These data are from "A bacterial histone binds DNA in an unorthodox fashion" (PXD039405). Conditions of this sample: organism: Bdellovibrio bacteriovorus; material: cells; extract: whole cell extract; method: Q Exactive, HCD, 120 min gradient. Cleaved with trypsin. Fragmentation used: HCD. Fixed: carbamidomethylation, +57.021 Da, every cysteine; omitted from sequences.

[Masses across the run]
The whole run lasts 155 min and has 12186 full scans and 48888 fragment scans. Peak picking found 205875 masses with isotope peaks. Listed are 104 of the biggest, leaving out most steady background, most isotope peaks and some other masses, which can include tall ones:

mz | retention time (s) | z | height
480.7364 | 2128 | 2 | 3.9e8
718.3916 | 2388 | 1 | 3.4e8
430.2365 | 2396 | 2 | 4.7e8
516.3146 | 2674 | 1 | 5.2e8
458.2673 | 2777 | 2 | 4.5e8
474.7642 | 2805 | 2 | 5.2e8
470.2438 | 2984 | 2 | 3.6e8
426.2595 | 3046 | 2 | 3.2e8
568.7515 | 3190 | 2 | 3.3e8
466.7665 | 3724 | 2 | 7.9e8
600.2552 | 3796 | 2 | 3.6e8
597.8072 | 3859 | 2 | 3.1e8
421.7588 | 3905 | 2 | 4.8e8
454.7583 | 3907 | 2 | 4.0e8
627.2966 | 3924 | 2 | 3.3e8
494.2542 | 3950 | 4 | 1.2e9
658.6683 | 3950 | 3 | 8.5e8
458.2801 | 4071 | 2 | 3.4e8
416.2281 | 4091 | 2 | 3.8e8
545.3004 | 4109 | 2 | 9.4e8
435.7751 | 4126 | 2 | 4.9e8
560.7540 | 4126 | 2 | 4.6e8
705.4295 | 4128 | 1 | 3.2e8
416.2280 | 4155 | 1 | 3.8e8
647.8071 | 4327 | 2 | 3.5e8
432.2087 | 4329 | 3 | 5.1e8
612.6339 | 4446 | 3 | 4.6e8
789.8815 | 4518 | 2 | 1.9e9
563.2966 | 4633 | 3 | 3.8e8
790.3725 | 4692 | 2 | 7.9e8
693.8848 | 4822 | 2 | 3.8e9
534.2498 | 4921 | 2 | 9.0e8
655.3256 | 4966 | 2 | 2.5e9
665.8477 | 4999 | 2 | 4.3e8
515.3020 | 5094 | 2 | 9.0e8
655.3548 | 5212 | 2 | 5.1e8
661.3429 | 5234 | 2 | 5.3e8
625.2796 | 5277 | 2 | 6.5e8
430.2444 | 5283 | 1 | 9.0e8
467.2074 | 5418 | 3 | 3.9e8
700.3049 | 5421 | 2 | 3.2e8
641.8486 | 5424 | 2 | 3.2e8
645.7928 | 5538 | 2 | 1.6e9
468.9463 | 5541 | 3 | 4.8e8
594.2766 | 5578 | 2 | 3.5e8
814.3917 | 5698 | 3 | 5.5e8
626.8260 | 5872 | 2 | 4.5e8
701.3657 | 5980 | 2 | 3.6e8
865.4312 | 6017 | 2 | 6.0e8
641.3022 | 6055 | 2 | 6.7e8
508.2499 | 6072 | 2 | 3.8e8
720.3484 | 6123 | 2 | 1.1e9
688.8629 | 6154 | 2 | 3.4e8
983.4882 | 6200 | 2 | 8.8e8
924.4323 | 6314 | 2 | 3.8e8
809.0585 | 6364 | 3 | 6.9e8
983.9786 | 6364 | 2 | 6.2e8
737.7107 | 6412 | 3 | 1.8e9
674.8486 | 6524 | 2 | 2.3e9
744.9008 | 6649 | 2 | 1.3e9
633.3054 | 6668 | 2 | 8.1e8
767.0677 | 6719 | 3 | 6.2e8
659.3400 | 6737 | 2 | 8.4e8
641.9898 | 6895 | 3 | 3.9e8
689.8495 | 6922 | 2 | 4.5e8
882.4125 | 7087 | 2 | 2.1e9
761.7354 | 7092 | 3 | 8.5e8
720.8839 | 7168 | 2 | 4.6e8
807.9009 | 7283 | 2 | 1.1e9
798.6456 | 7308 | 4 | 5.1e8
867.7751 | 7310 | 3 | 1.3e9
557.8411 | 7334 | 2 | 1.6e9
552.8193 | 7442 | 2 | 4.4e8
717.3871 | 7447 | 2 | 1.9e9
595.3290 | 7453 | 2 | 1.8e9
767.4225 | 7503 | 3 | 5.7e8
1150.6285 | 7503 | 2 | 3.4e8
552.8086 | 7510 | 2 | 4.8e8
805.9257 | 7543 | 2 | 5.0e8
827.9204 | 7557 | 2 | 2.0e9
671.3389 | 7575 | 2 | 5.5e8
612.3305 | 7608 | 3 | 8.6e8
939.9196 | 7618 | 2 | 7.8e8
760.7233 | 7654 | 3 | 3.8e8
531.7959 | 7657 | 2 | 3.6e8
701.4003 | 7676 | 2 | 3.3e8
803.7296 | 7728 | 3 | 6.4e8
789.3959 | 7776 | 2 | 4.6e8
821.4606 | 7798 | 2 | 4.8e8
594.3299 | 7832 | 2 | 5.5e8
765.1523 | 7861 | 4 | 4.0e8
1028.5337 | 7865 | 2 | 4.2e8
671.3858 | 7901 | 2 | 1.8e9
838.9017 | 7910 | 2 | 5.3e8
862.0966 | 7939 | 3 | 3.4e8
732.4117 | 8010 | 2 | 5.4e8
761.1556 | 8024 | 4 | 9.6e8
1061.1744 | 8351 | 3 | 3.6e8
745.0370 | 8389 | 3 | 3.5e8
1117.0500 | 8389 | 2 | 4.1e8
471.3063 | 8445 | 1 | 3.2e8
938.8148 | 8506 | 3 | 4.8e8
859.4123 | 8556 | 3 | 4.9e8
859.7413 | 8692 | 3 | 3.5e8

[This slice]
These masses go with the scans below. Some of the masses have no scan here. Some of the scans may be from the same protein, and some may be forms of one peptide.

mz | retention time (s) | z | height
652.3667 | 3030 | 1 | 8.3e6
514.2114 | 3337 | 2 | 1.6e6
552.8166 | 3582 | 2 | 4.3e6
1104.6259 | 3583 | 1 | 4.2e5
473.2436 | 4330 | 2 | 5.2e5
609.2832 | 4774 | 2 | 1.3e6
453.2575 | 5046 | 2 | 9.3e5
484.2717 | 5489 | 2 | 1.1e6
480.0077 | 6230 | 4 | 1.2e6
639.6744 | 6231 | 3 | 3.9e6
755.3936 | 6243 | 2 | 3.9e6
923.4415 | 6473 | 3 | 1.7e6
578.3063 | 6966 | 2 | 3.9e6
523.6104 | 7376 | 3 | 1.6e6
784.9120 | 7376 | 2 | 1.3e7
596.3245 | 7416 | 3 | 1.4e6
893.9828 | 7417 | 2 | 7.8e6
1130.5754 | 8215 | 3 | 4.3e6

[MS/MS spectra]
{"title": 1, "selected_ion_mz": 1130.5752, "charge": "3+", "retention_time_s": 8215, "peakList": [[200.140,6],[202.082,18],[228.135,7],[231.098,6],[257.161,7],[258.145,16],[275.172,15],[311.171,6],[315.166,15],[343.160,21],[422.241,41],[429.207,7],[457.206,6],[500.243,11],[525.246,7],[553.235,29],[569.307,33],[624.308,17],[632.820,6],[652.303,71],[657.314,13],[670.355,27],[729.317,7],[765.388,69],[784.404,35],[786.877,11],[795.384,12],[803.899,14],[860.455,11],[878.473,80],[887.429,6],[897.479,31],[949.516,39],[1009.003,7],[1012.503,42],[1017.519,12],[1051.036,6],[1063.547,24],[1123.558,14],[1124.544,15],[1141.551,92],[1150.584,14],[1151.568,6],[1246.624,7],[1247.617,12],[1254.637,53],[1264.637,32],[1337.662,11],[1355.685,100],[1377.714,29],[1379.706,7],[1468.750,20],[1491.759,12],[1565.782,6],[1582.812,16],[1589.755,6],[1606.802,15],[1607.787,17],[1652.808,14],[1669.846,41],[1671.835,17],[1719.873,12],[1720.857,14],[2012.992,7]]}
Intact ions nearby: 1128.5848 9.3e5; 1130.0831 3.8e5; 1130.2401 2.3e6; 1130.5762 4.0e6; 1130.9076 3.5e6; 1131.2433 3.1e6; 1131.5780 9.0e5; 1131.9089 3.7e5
Proposed peptides:
1. TEANHVLIANSNINDLSNLTIEDLNTFFQK at M+1 [confident]
Source protein: UvrABC system protein A (uvrA, Q6MRC9)
Annotation: 1355.685 (y11), 1141.551 (y9), 878.473 (b8), 652.303 (b6), 765.388 (b7), 1254.637 (y10), 1012.503 (y8), 422.241 (y3), 1669.846 (y14), 949.516 (b9), 784.404 (y6), 569.307 (y4), 1264.637 (b12), 897.479 (y7), 553.235 (b5), 1377.714 (b13), 670.355 (y5), 1063.547 (b10), 343.160 (int IND), 1468.750 (y12), 202.082 (int NS), 624.308 (b12-NH3^2+), 258.145 (y2-NH3), 1582.812 (y13), 275.172 (y2), 315.166 (int SNI), 1606.802 (b15), 1652.808 (y14-NH3), 1150.584 (b11), 803.899 (b15^2+), 1123.558 (y9-H2O), 1719.873 (b16), 1247.617 (b12-NH3), 1017.519 (b19^2+), 795.384 (b15-NH3^2+), 1491.759 (b14), 1337.662 (y11-H2O), 860.455 (b8-H2O), 228.135 (int NI), 525.246 (a5), 429.207 (int NSNI), 1246.624 (b23^2+), 257.161 (y2-H2O), 1009.003 (b19-NH3^2+), 632.820 (b12^2+), 200.140 (int NI-CO), 1565.782 (y13-NH3), 1589.755 (b15-NH3), 231.098 (b2), 457.206 (int NIND)

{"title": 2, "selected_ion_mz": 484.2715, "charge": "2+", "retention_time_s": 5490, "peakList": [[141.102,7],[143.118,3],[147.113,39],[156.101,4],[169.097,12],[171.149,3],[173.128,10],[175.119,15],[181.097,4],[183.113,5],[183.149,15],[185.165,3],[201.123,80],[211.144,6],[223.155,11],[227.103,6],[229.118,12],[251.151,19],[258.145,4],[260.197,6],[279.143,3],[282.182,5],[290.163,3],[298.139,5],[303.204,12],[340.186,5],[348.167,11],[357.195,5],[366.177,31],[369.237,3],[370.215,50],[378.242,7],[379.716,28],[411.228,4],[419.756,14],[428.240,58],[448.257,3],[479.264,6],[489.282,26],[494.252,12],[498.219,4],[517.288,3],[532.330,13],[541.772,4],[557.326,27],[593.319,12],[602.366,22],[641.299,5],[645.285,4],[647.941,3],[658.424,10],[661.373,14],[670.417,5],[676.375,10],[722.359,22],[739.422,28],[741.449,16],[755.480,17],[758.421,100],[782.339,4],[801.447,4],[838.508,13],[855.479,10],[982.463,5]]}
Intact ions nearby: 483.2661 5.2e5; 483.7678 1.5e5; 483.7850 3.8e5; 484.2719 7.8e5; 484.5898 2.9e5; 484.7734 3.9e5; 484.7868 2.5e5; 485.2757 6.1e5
Proposed peptides:
1. DIHLWGVK [confident]
Source protein: UvrABC system protein A (uvrA, Q6MRC9)
Annotation: 201.123 (a2), 370.215 (y6^2+), 147.113 (y1), 366.177 (b3), 739.422 (y6), 489.282 (y4), 602.366 (y5), 722.359 (b6), 229.118 (b2), 303.204 (y3), 494.252 (int HLWG), 348.167 (b3-H2O), 479.264 (b4), 357.195 (int LWG)
Probable second peptide in the scan: IPPEILMR (2+, m/z 484.78): 175.119 (y1), 211.144 (b2), 532.330 (y4), 661.373 (y5), 758.421 (y6), 855.479 (y7)

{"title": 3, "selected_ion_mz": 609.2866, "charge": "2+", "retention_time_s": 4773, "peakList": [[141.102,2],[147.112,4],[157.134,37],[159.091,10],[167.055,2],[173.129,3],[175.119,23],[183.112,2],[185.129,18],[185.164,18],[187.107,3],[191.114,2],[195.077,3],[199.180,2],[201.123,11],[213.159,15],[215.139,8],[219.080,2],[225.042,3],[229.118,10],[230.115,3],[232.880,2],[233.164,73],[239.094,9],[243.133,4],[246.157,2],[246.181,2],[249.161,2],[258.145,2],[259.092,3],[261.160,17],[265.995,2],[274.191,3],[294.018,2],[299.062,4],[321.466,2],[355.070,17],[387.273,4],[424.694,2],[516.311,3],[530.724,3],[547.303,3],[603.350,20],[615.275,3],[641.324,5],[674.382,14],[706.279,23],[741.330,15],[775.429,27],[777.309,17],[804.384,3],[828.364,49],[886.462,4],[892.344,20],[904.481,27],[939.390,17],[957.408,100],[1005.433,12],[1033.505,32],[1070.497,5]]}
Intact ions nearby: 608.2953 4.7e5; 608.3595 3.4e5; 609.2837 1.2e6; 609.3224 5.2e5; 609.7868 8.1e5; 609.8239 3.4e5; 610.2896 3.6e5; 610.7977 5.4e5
Proposed peptides:
1. FIESMSNYAR [confident]
Source protein: UvrABC system protein A (uvrA, Q6MRC9)
Annotation: 957.408 (y8), 233.164 (a2), 828.364 (y7), 175.119 (y1), 261.160 (b2), 939.390 (y8-H2O), 741.330 (y6), 215.139 (int IE-CO), 1070.497 (y9), 243.133 (int IE), 246.157 (y2), 219.080 (int SM)
Probable second peptide in the scan: ALEETASEIVR (2+, m/z 609.32): 185.129 (b2), 387.273 (y3), 516.311 (y4), 603.350 (y5), 674.382 (y6), 775.429 (y7)

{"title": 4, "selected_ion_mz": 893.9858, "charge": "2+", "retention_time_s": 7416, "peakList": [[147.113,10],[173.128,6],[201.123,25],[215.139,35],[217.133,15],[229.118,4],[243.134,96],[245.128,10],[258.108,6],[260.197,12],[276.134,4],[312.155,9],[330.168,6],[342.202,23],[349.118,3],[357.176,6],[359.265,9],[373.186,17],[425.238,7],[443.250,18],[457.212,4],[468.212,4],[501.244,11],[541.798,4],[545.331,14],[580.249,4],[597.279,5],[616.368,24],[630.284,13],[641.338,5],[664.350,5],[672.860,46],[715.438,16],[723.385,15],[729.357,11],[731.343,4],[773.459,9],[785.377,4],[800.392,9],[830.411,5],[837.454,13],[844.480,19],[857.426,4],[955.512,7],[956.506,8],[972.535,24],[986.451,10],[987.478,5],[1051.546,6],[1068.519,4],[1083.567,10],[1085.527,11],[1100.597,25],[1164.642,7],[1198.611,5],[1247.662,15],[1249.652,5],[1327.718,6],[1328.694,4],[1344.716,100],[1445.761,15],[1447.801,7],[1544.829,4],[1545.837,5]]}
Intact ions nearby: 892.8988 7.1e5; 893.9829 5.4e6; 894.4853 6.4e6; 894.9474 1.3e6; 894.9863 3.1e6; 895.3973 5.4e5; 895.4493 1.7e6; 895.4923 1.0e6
Proposed peptides:
1. LEVTPFQQEVAGEVLK [confident]
Source protein: UvrABC system protein A (uvrA, Q6MRC9)
Annotation: 1344.716 (y12), 243.134 (b2), 672.860 (y12^2+), 215.139 (a2), 201.123 (int VT), 1100.597 (y10), 616.368 (y6), 972.535 (y9), 342.202 (b3), 844.480 (y8), 443.250 (b4), 373.186 (int PFQ), 715.438 (y7), 723.385 (y13^2+), 1445.761 (y13), 217.133 (int PF-CO), 1247.662 (y11), 545.331 (y5), 630.284 (int PFQQE), 260.197 (y2), 501.244 (int PFQQ), 729.357 (int PFQQEV), 245.128 (int PF), 1083.567 (y10-NH3), 147.113 (y1), 359.265 (y3), 312.155 (int EVT-H2O), 955.512 (y9-NH3), 425.238 (b4-H2O), 173.128 (int VT-CO), 330.168 (int EVT), 357.176 (int QEV), 258.108 (int QE), 664.350 (y12-NH3^2+), 1545.837 (y14 13C), 1544.829 (y14), 541.798 (y10-H2O^2+), 276.134 (int FQ), 229.118 (int EV)

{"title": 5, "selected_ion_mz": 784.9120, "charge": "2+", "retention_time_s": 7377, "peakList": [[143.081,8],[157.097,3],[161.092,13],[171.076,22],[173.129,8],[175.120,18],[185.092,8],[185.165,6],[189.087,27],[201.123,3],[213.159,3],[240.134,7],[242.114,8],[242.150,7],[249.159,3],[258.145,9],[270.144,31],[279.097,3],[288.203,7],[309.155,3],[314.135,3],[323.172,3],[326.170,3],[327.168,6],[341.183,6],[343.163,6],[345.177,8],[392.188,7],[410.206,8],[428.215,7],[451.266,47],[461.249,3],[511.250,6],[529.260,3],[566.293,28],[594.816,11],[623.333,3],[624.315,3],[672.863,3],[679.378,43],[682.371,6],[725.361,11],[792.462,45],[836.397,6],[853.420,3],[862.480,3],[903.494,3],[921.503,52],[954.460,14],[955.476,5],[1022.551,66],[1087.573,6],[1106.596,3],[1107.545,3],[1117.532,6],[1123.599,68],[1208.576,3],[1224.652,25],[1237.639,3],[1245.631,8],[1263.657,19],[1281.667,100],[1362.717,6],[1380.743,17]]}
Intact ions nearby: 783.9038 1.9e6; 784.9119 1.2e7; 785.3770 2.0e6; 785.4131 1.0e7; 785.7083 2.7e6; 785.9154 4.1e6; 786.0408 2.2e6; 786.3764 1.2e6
Proposed peptides:
1. STVGTTTEIIDYLR [confident]
Source protein: UvrABC system protein A (uvrA, Q6MRC9)
Annotation: 1281.667 (y11), 1123.599 (y9), 1022.551 (y8), 921.503 (y7), 451.266 (y3), 792.462 (y6), 679.378 (y5), 270.144 (b3-H2O), 566.293 (y4), 189.087 (b2), 1224.652 (y10), 171.076 (b2-H2O), 1263.657 (y11-H2O), 175.120 (y1), 1380.743 (y12), 161.092 (a2), 258.145 (int TVG), 345.177 (b4), 173.129 (int TV-CO), 428.215 (b5-H2O), 288.203 (y2), 240.134 (int TVG-H2O), 327.168 (b4-H2O), 1362.717 (y12-H2O), 279.097 (int DY), 903.494 (y7-H2O), 201.123 (int TV), 157.097 (int VG), 529.260 (b6-H2O)

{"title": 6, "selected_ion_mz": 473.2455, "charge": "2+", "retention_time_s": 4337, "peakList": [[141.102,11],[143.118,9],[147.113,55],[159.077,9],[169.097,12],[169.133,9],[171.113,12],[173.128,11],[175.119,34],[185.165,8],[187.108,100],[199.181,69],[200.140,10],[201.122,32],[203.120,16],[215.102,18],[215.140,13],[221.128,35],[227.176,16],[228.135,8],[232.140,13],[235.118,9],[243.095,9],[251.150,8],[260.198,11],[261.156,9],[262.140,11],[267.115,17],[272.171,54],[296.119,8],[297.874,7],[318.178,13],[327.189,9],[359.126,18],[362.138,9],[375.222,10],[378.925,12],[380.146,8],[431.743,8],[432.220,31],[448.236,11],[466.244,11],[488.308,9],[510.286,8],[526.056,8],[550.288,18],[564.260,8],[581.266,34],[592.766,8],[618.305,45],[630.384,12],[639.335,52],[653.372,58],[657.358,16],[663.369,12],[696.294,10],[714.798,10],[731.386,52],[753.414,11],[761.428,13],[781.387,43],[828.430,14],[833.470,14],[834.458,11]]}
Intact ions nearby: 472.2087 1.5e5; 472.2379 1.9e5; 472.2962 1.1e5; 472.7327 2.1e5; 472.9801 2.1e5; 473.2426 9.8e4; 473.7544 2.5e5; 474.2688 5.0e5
Proposed peptides:
1. DVIWNGNK [confident]
Source protein: UvrABC system protein A (uvrA, Q6MRC9)
Annotation: 187.108 (a2), 147.113 (y1), 731.386 (y6), 618.305 (y5), 432.220 (y4), 215.102 (b2), 318.178 (y3), 261.156 (y2)

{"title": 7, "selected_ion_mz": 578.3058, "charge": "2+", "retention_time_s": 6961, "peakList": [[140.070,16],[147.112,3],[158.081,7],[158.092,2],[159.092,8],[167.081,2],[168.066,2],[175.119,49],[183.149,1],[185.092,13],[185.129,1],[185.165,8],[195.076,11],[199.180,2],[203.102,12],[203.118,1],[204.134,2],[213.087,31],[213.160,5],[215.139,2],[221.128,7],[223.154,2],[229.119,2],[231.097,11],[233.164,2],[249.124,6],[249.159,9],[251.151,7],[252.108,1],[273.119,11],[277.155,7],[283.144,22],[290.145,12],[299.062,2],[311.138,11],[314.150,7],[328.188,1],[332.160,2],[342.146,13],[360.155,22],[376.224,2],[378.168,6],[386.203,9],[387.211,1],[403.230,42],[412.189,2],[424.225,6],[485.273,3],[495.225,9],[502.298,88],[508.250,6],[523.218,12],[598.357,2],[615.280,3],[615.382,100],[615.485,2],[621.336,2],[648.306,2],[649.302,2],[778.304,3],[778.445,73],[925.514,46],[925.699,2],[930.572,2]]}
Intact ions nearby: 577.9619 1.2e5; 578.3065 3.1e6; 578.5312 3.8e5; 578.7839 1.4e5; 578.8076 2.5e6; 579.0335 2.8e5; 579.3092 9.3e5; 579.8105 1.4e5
Proposed peptides:
1. ETFYLVIDR [confident]
Source protein: UvrABC system protein A (uvrA, Q6MRC9)
Annotation: 615.382 (y5), 502.298 (y4), 778.445 (y6), 175.119 (y1), 925.514 (y7), 403.230 (y3), 213.087 (b2-H2O), 283.144 (int FY-CO), 360.155 (b3-H2O), 523.218 (b4-H2O), 290.145 (y2), 203.102 (a2), 231.097 (b2), 273.119 (y2-NH3), 311.138 (int FY), 386.203 (y3-NH3), 249.159 (int YL-CO), 185.165 (int LV-CO), 277.155 (int YL), 221.128 (int TF-CO), 378.168 (b3), 249.124 (int TF), 424.225 (int FYL), 213.160 (int LV), 485.273 (y4-NH3), 376.224 (int YLV), 598.357 (y5-NH3), 158.092 (y1-NH3), 229.119 (int ID), 412.189 (int TFY), 328.188 (int VID)

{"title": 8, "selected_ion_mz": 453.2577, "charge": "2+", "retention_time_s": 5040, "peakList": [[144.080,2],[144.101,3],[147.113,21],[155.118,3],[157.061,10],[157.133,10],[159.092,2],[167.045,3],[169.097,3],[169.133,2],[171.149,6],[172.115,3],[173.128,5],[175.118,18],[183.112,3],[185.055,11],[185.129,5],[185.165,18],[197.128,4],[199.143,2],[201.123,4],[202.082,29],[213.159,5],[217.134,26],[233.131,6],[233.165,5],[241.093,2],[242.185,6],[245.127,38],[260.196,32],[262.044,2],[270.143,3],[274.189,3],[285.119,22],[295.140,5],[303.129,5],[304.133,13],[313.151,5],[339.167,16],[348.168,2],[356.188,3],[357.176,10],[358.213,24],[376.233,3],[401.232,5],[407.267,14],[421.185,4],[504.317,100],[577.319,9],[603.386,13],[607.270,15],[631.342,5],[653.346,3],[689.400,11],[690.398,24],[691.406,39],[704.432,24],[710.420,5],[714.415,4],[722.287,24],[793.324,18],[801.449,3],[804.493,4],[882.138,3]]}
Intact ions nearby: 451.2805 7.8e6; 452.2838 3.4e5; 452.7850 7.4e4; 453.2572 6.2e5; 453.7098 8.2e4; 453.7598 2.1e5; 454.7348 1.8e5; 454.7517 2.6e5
Proposed peptides:
1. SNTVPFLK [confident]
Source protein: UvrABC system protein A (uvrA, Q6MRC9)
Annotation: 504.317 (y4), 260.196 (y2), 202.082 (b2), 704.432 (y6), 358.213 (int PFL), 285.119 (b3-H2O), 147.113 (y1), 407.267 (y3), 603.386 (y5), 185.055 (b2-NH3), 242.185 (y2-H2O), 303.129 (b3), 401.232 (y7-NH3^2+), 801.449 (y7-NH3)

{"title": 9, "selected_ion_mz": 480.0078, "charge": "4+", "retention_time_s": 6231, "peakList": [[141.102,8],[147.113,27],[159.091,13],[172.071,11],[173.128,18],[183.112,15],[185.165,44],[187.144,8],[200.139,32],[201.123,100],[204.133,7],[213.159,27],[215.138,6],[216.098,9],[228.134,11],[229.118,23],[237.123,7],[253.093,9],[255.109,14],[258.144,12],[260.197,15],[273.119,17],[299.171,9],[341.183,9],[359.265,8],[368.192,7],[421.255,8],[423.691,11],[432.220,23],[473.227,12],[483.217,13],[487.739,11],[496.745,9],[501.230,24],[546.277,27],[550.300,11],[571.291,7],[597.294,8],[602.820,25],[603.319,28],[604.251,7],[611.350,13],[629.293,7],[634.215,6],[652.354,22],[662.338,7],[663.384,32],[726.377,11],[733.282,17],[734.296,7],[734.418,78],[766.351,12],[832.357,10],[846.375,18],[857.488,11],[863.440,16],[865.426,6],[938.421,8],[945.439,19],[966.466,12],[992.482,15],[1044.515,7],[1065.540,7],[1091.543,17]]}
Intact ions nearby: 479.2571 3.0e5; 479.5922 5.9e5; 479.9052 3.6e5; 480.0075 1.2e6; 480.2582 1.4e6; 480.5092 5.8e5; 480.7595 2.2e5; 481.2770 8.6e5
Proposed peptides:
1. DLGNTLVIVEHDHDVIK [confident]
Source protein: UvrABC system protein A (uvrA, Q6MRC9)
Annotation: 201.123 (a2), 603.319 (y10^2+ 13C), 546.277 (y9^2+), 147.113 (y1), 602.820 (y10^2+), 501.230 (b5), 432.220 (y7^2+), 229.118 (b2), 652.354 (y11^2+), 1091.543 (y9), 273.119 (int GNT), 863.440 (y7), 260.197 (y2), 992.482 (y8), 255.109 (int GNT-H2O), 483.217 (b5-H2O), 611.350 (y5), 258.144 (a3), 487.739 (y8-H2O^2+), 726.377 (y6), 496.745 (y8^2+), 359.265 (y3)
Probable second peptide in the scan: ISGLVTVHFGYDK (3+, m/z 479.26): 629.293 (y5), 766.351 (y6), 966.466 (y8), 1065.540 (y9)

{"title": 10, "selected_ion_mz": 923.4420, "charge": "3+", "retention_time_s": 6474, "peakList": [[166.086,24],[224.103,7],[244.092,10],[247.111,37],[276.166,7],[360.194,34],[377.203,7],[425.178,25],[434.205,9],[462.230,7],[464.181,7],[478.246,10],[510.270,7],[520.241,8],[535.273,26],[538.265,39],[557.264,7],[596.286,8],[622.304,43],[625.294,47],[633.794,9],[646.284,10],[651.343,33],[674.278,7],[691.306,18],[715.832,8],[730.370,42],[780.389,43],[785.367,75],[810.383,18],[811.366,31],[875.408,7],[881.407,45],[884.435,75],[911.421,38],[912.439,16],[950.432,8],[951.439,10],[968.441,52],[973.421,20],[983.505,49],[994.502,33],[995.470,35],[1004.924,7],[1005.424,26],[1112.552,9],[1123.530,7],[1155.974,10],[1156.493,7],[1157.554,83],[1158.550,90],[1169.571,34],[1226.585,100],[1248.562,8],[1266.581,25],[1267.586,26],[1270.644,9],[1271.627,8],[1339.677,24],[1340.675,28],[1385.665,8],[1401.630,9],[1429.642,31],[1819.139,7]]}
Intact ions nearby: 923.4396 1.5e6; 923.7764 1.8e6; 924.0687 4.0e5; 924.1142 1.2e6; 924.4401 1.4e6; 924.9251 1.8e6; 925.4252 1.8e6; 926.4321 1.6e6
Proposed peptides:
1. ASEHIIEMGPGSGYLGGEVVYSGTTEK [confident]
Source protein: UvrABC system protein A (uvrA, Q6MRC9)
Annotation: 1226.585 (y12), 884.435 (y8), 785.367 (y7), 968.441 (b9), 983.505 (y9), 622.304 (y6), 780.389 (b7), 538.265 (b5), 911.421 (b8), 1169.571 (y11), 651.343 (b6), 1429.642 (b14), 1340.675 (y13 13C), 1267.586 (b13 13C), 535.273 (y5), 425.178 (b4), 1266.581 (b13), 1339.677 (y13), 244.092 (int GGE), 951.439 (b9-H2O 13C), 478.246 (y4), 434.205 (y8-NH3^2+), 1112.552 (y10), 633.794 (b13^2+), 950.432 (b9-H2O), 1248.562 (b13-H2O), 377.203 (y3), 510.270 (a5)

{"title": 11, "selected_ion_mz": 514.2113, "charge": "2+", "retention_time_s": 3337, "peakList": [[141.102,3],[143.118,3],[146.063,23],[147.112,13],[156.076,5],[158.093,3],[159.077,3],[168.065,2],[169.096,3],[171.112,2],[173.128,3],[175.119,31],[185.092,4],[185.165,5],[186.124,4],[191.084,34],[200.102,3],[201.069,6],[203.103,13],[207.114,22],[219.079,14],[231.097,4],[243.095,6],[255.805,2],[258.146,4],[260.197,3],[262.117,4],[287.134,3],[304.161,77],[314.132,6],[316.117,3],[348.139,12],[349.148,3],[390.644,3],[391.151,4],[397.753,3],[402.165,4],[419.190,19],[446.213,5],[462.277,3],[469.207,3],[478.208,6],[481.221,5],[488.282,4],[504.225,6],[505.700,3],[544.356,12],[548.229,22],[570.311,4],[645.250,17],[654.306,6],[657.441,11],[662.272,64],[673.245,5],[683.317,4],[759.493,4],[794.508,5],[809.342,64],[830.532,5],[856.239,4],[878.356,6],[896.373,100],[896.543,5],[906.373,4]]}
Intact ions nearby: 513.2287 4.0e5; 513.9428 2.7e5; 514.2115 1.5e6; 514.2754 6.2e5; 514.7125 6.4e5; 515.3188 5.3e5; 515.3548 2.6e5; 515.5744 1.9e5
Proposed peptides:
1. MSFNEDER [confident]
Source protein: UvrABC system protein A (uvrA, Q6MRC9)
Annotation: 896.373 (y7), 304.161 (y2), 662.272 (y5), 809.342 (y6), 191.084 (a2), 175.119 (y1), 548.229 (y4), 419.190 (y3), 645.250 (y5-NH3), 219.079 (b2), 348.139 (b3-H2O), 878.356 (y7-H2O), 201.069 (b2-H2O), 262.117 (int FN), 402.165 (y3-NH3), 349.148 (int SFN), 287.134 (y2-NH3), 505.700 (prec-NH3^2+), 158.093 (y1-NH3)

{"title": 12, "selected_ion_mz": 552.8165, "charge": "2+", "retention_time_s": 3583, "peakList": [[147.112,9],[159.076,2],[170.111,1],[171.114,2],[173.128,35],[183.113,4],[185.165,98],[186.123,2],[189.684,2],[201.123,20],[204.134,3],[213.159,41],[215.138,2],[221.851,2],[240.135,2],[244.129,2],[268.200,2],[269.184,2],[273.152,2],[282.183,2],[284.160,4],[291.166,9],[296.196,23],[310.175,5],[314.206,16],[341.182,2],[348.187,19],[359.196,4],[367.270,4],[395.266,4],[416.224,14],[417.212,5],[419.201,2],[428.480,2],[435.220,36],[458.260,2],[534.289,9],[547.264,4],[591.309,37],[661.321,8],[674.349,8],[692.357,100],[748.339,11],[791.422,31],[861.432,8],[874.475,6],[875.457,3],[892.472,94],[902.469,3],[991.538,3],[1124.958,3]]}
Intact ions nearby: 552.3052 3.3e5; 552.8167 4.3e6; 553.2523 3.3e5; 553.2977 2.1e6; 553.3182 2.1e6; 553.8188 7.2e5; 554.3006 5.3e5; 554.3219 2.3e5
Proposed peptides:
1. LVTVTGVSGSGK [confident]
Source protein: UvrABC system protein A (uvrA, Q6MRC9)
Annotation: 692.357 (y8), 185.165 (a2), 892.472 (y10), 213.159 (b2), 591.309 (y7), 435.220 (y5), 173.128 (int VT-CO), 791.422 (y9), 296.196 (b3-H2O), 201.123 (int VT), 348.187 (y4), 314.206 (b3), 534.289 (y6), 291.166 (y3), 147.112 (y1), 674.349 (y8-H2O), 417.212 (y5-H2O), 395.266 (b4-H2O), 183.113 (int VT-H2O), 991.538 (y11), 204.134 (y2), 159.076 (int TG), 186.123 (y2-H2O), 244.129 (int GVS), 273.152 (y3-H2O)

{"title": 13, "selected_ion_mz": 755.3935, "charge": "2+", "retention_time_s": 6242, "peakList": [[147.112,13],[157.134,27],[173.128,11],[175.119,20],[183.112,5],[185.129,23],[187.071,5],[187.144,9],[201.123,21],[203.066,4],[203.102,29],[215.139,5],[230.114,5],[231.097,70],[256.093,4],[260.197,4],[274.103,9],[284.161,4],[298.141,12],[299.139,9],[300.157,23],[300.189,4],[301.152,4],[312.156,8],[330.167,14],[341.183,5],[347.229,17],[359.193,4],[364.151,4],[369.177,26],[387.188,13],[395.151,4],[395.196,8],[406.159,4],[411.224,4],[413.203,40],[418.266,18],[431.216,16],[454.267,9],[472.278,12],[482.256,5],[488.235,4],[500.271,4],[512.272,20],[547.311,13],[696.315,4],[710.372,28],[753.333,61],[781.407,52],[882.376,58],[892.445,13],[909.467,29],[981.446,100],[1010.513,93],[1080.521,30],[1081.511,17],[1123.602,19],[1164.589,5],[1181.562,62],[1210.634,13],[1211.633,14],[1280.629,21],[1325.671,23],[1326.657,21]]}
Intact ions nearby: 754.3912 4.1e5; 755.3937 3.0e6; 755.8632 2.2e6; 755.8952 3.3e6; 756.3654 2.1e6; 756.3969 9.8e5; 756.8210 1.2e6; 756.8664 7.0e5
Proposed peptides:
1. LADSLTQAYEASIK [possible]
2. IADSLTQAYEASIK [possible]
Mass alone cannot separate the I and L versions.
Source protein: UvrABC system protein A (uvrA, Q6MRC9)
Annotation for the leading candidate: 1010.513 (y9), 781.407 (y7), 909.467 (y8), 710.372 (y6), 157.134 (a2), 369.177 (b4-H2O), 185.129 (b2), 300.157 (b3), 1123.602 (y10), 418.266 (y4), 347.229 (y3), 1211.633 (y11 13C), 892.445 (y8-NH3), 547.311 (y5), 1210.634 (y11), 387.188 (b4), 147.112 (y1), 472.278 (a5), 274.103 (int ADS), 482.256 (b5-H2O), 500.271 (b5), 256.093 (int ADS-H2O), 301.152 (int TQA), 359.193 (a4), 364.151 (int AYE), 260.197 (y2)
Probable second peptide in the scan: TEVTVVEGMQFDR (2+, m/z 755.86): 175.119 (y1), 231.097 (b2), 330.167 (b3), 431.216 (b4), 696.315 (y5), 753.333 (y6), 882.376 (y7), 981.446 (y8), 1080.521 (y9), 1181.562 (y10), 1280.629 (y11)

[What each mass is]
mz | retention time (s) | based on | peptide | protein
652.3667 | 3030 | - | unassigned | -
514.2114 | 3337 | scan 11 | MSFNEDER | uvrA
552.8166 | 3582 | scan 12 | LVTVTGVSGSGK | uvrA
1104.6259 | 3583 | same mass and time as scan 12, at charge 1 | LVTVTGVSGSGK | uvrA
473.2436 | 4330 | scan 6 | DVIWNGNK | uvrA
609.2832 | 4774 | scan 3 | FIESMSNYAR | uvrA
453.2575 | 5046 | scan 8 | SNTVPFLK | uvrA
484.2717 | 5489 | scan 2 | DIHLWGVK | uvrA
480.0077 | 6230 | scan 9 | DLGNTLVIVEHDHDVIK | uvrA
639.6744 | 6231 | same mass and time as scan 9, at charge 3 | DLGNTLVIVEHDHDVIK | uvrA
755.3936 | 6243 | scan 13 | LADSLTQAYEASIK (I or L uncertain) | uvrA
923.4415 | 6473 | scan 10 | ASEHIIEMGPGSGYLGGEVVYSGTTEK | uvrA
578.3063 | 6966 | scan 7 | ETFYLVIDR | uvrA
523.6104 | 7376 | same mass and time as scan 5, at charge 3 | STVGTTTEIIDYLR | uvrA
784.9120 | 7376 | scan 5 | STVGTTTEIIDYLR | uvrA
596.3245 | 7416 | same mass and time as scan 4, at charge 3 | LEVTPFQQEVAGEVLK | uvrA
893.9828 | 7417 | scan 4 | LEVTPFQQEVAGEVLK | uvrA
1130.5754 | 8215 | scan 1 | TEANHVLIANSNINDLSNLTIEDLNTFFQK at M+1 | uvrA

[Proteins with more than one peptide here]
- Scans 1, 2, 3, 4, 5, 6, 7, 8, 9, 10, 11, 12 and 13: 13 peptides of UvrABC system protein A (uvrA, Q6MRC9). These scans cover residues 3-10, 53-62, 96-109, 246-262, 265-278, 399-406, 450-495, 570-613, 620-627 and 672-683 of its 982 residues.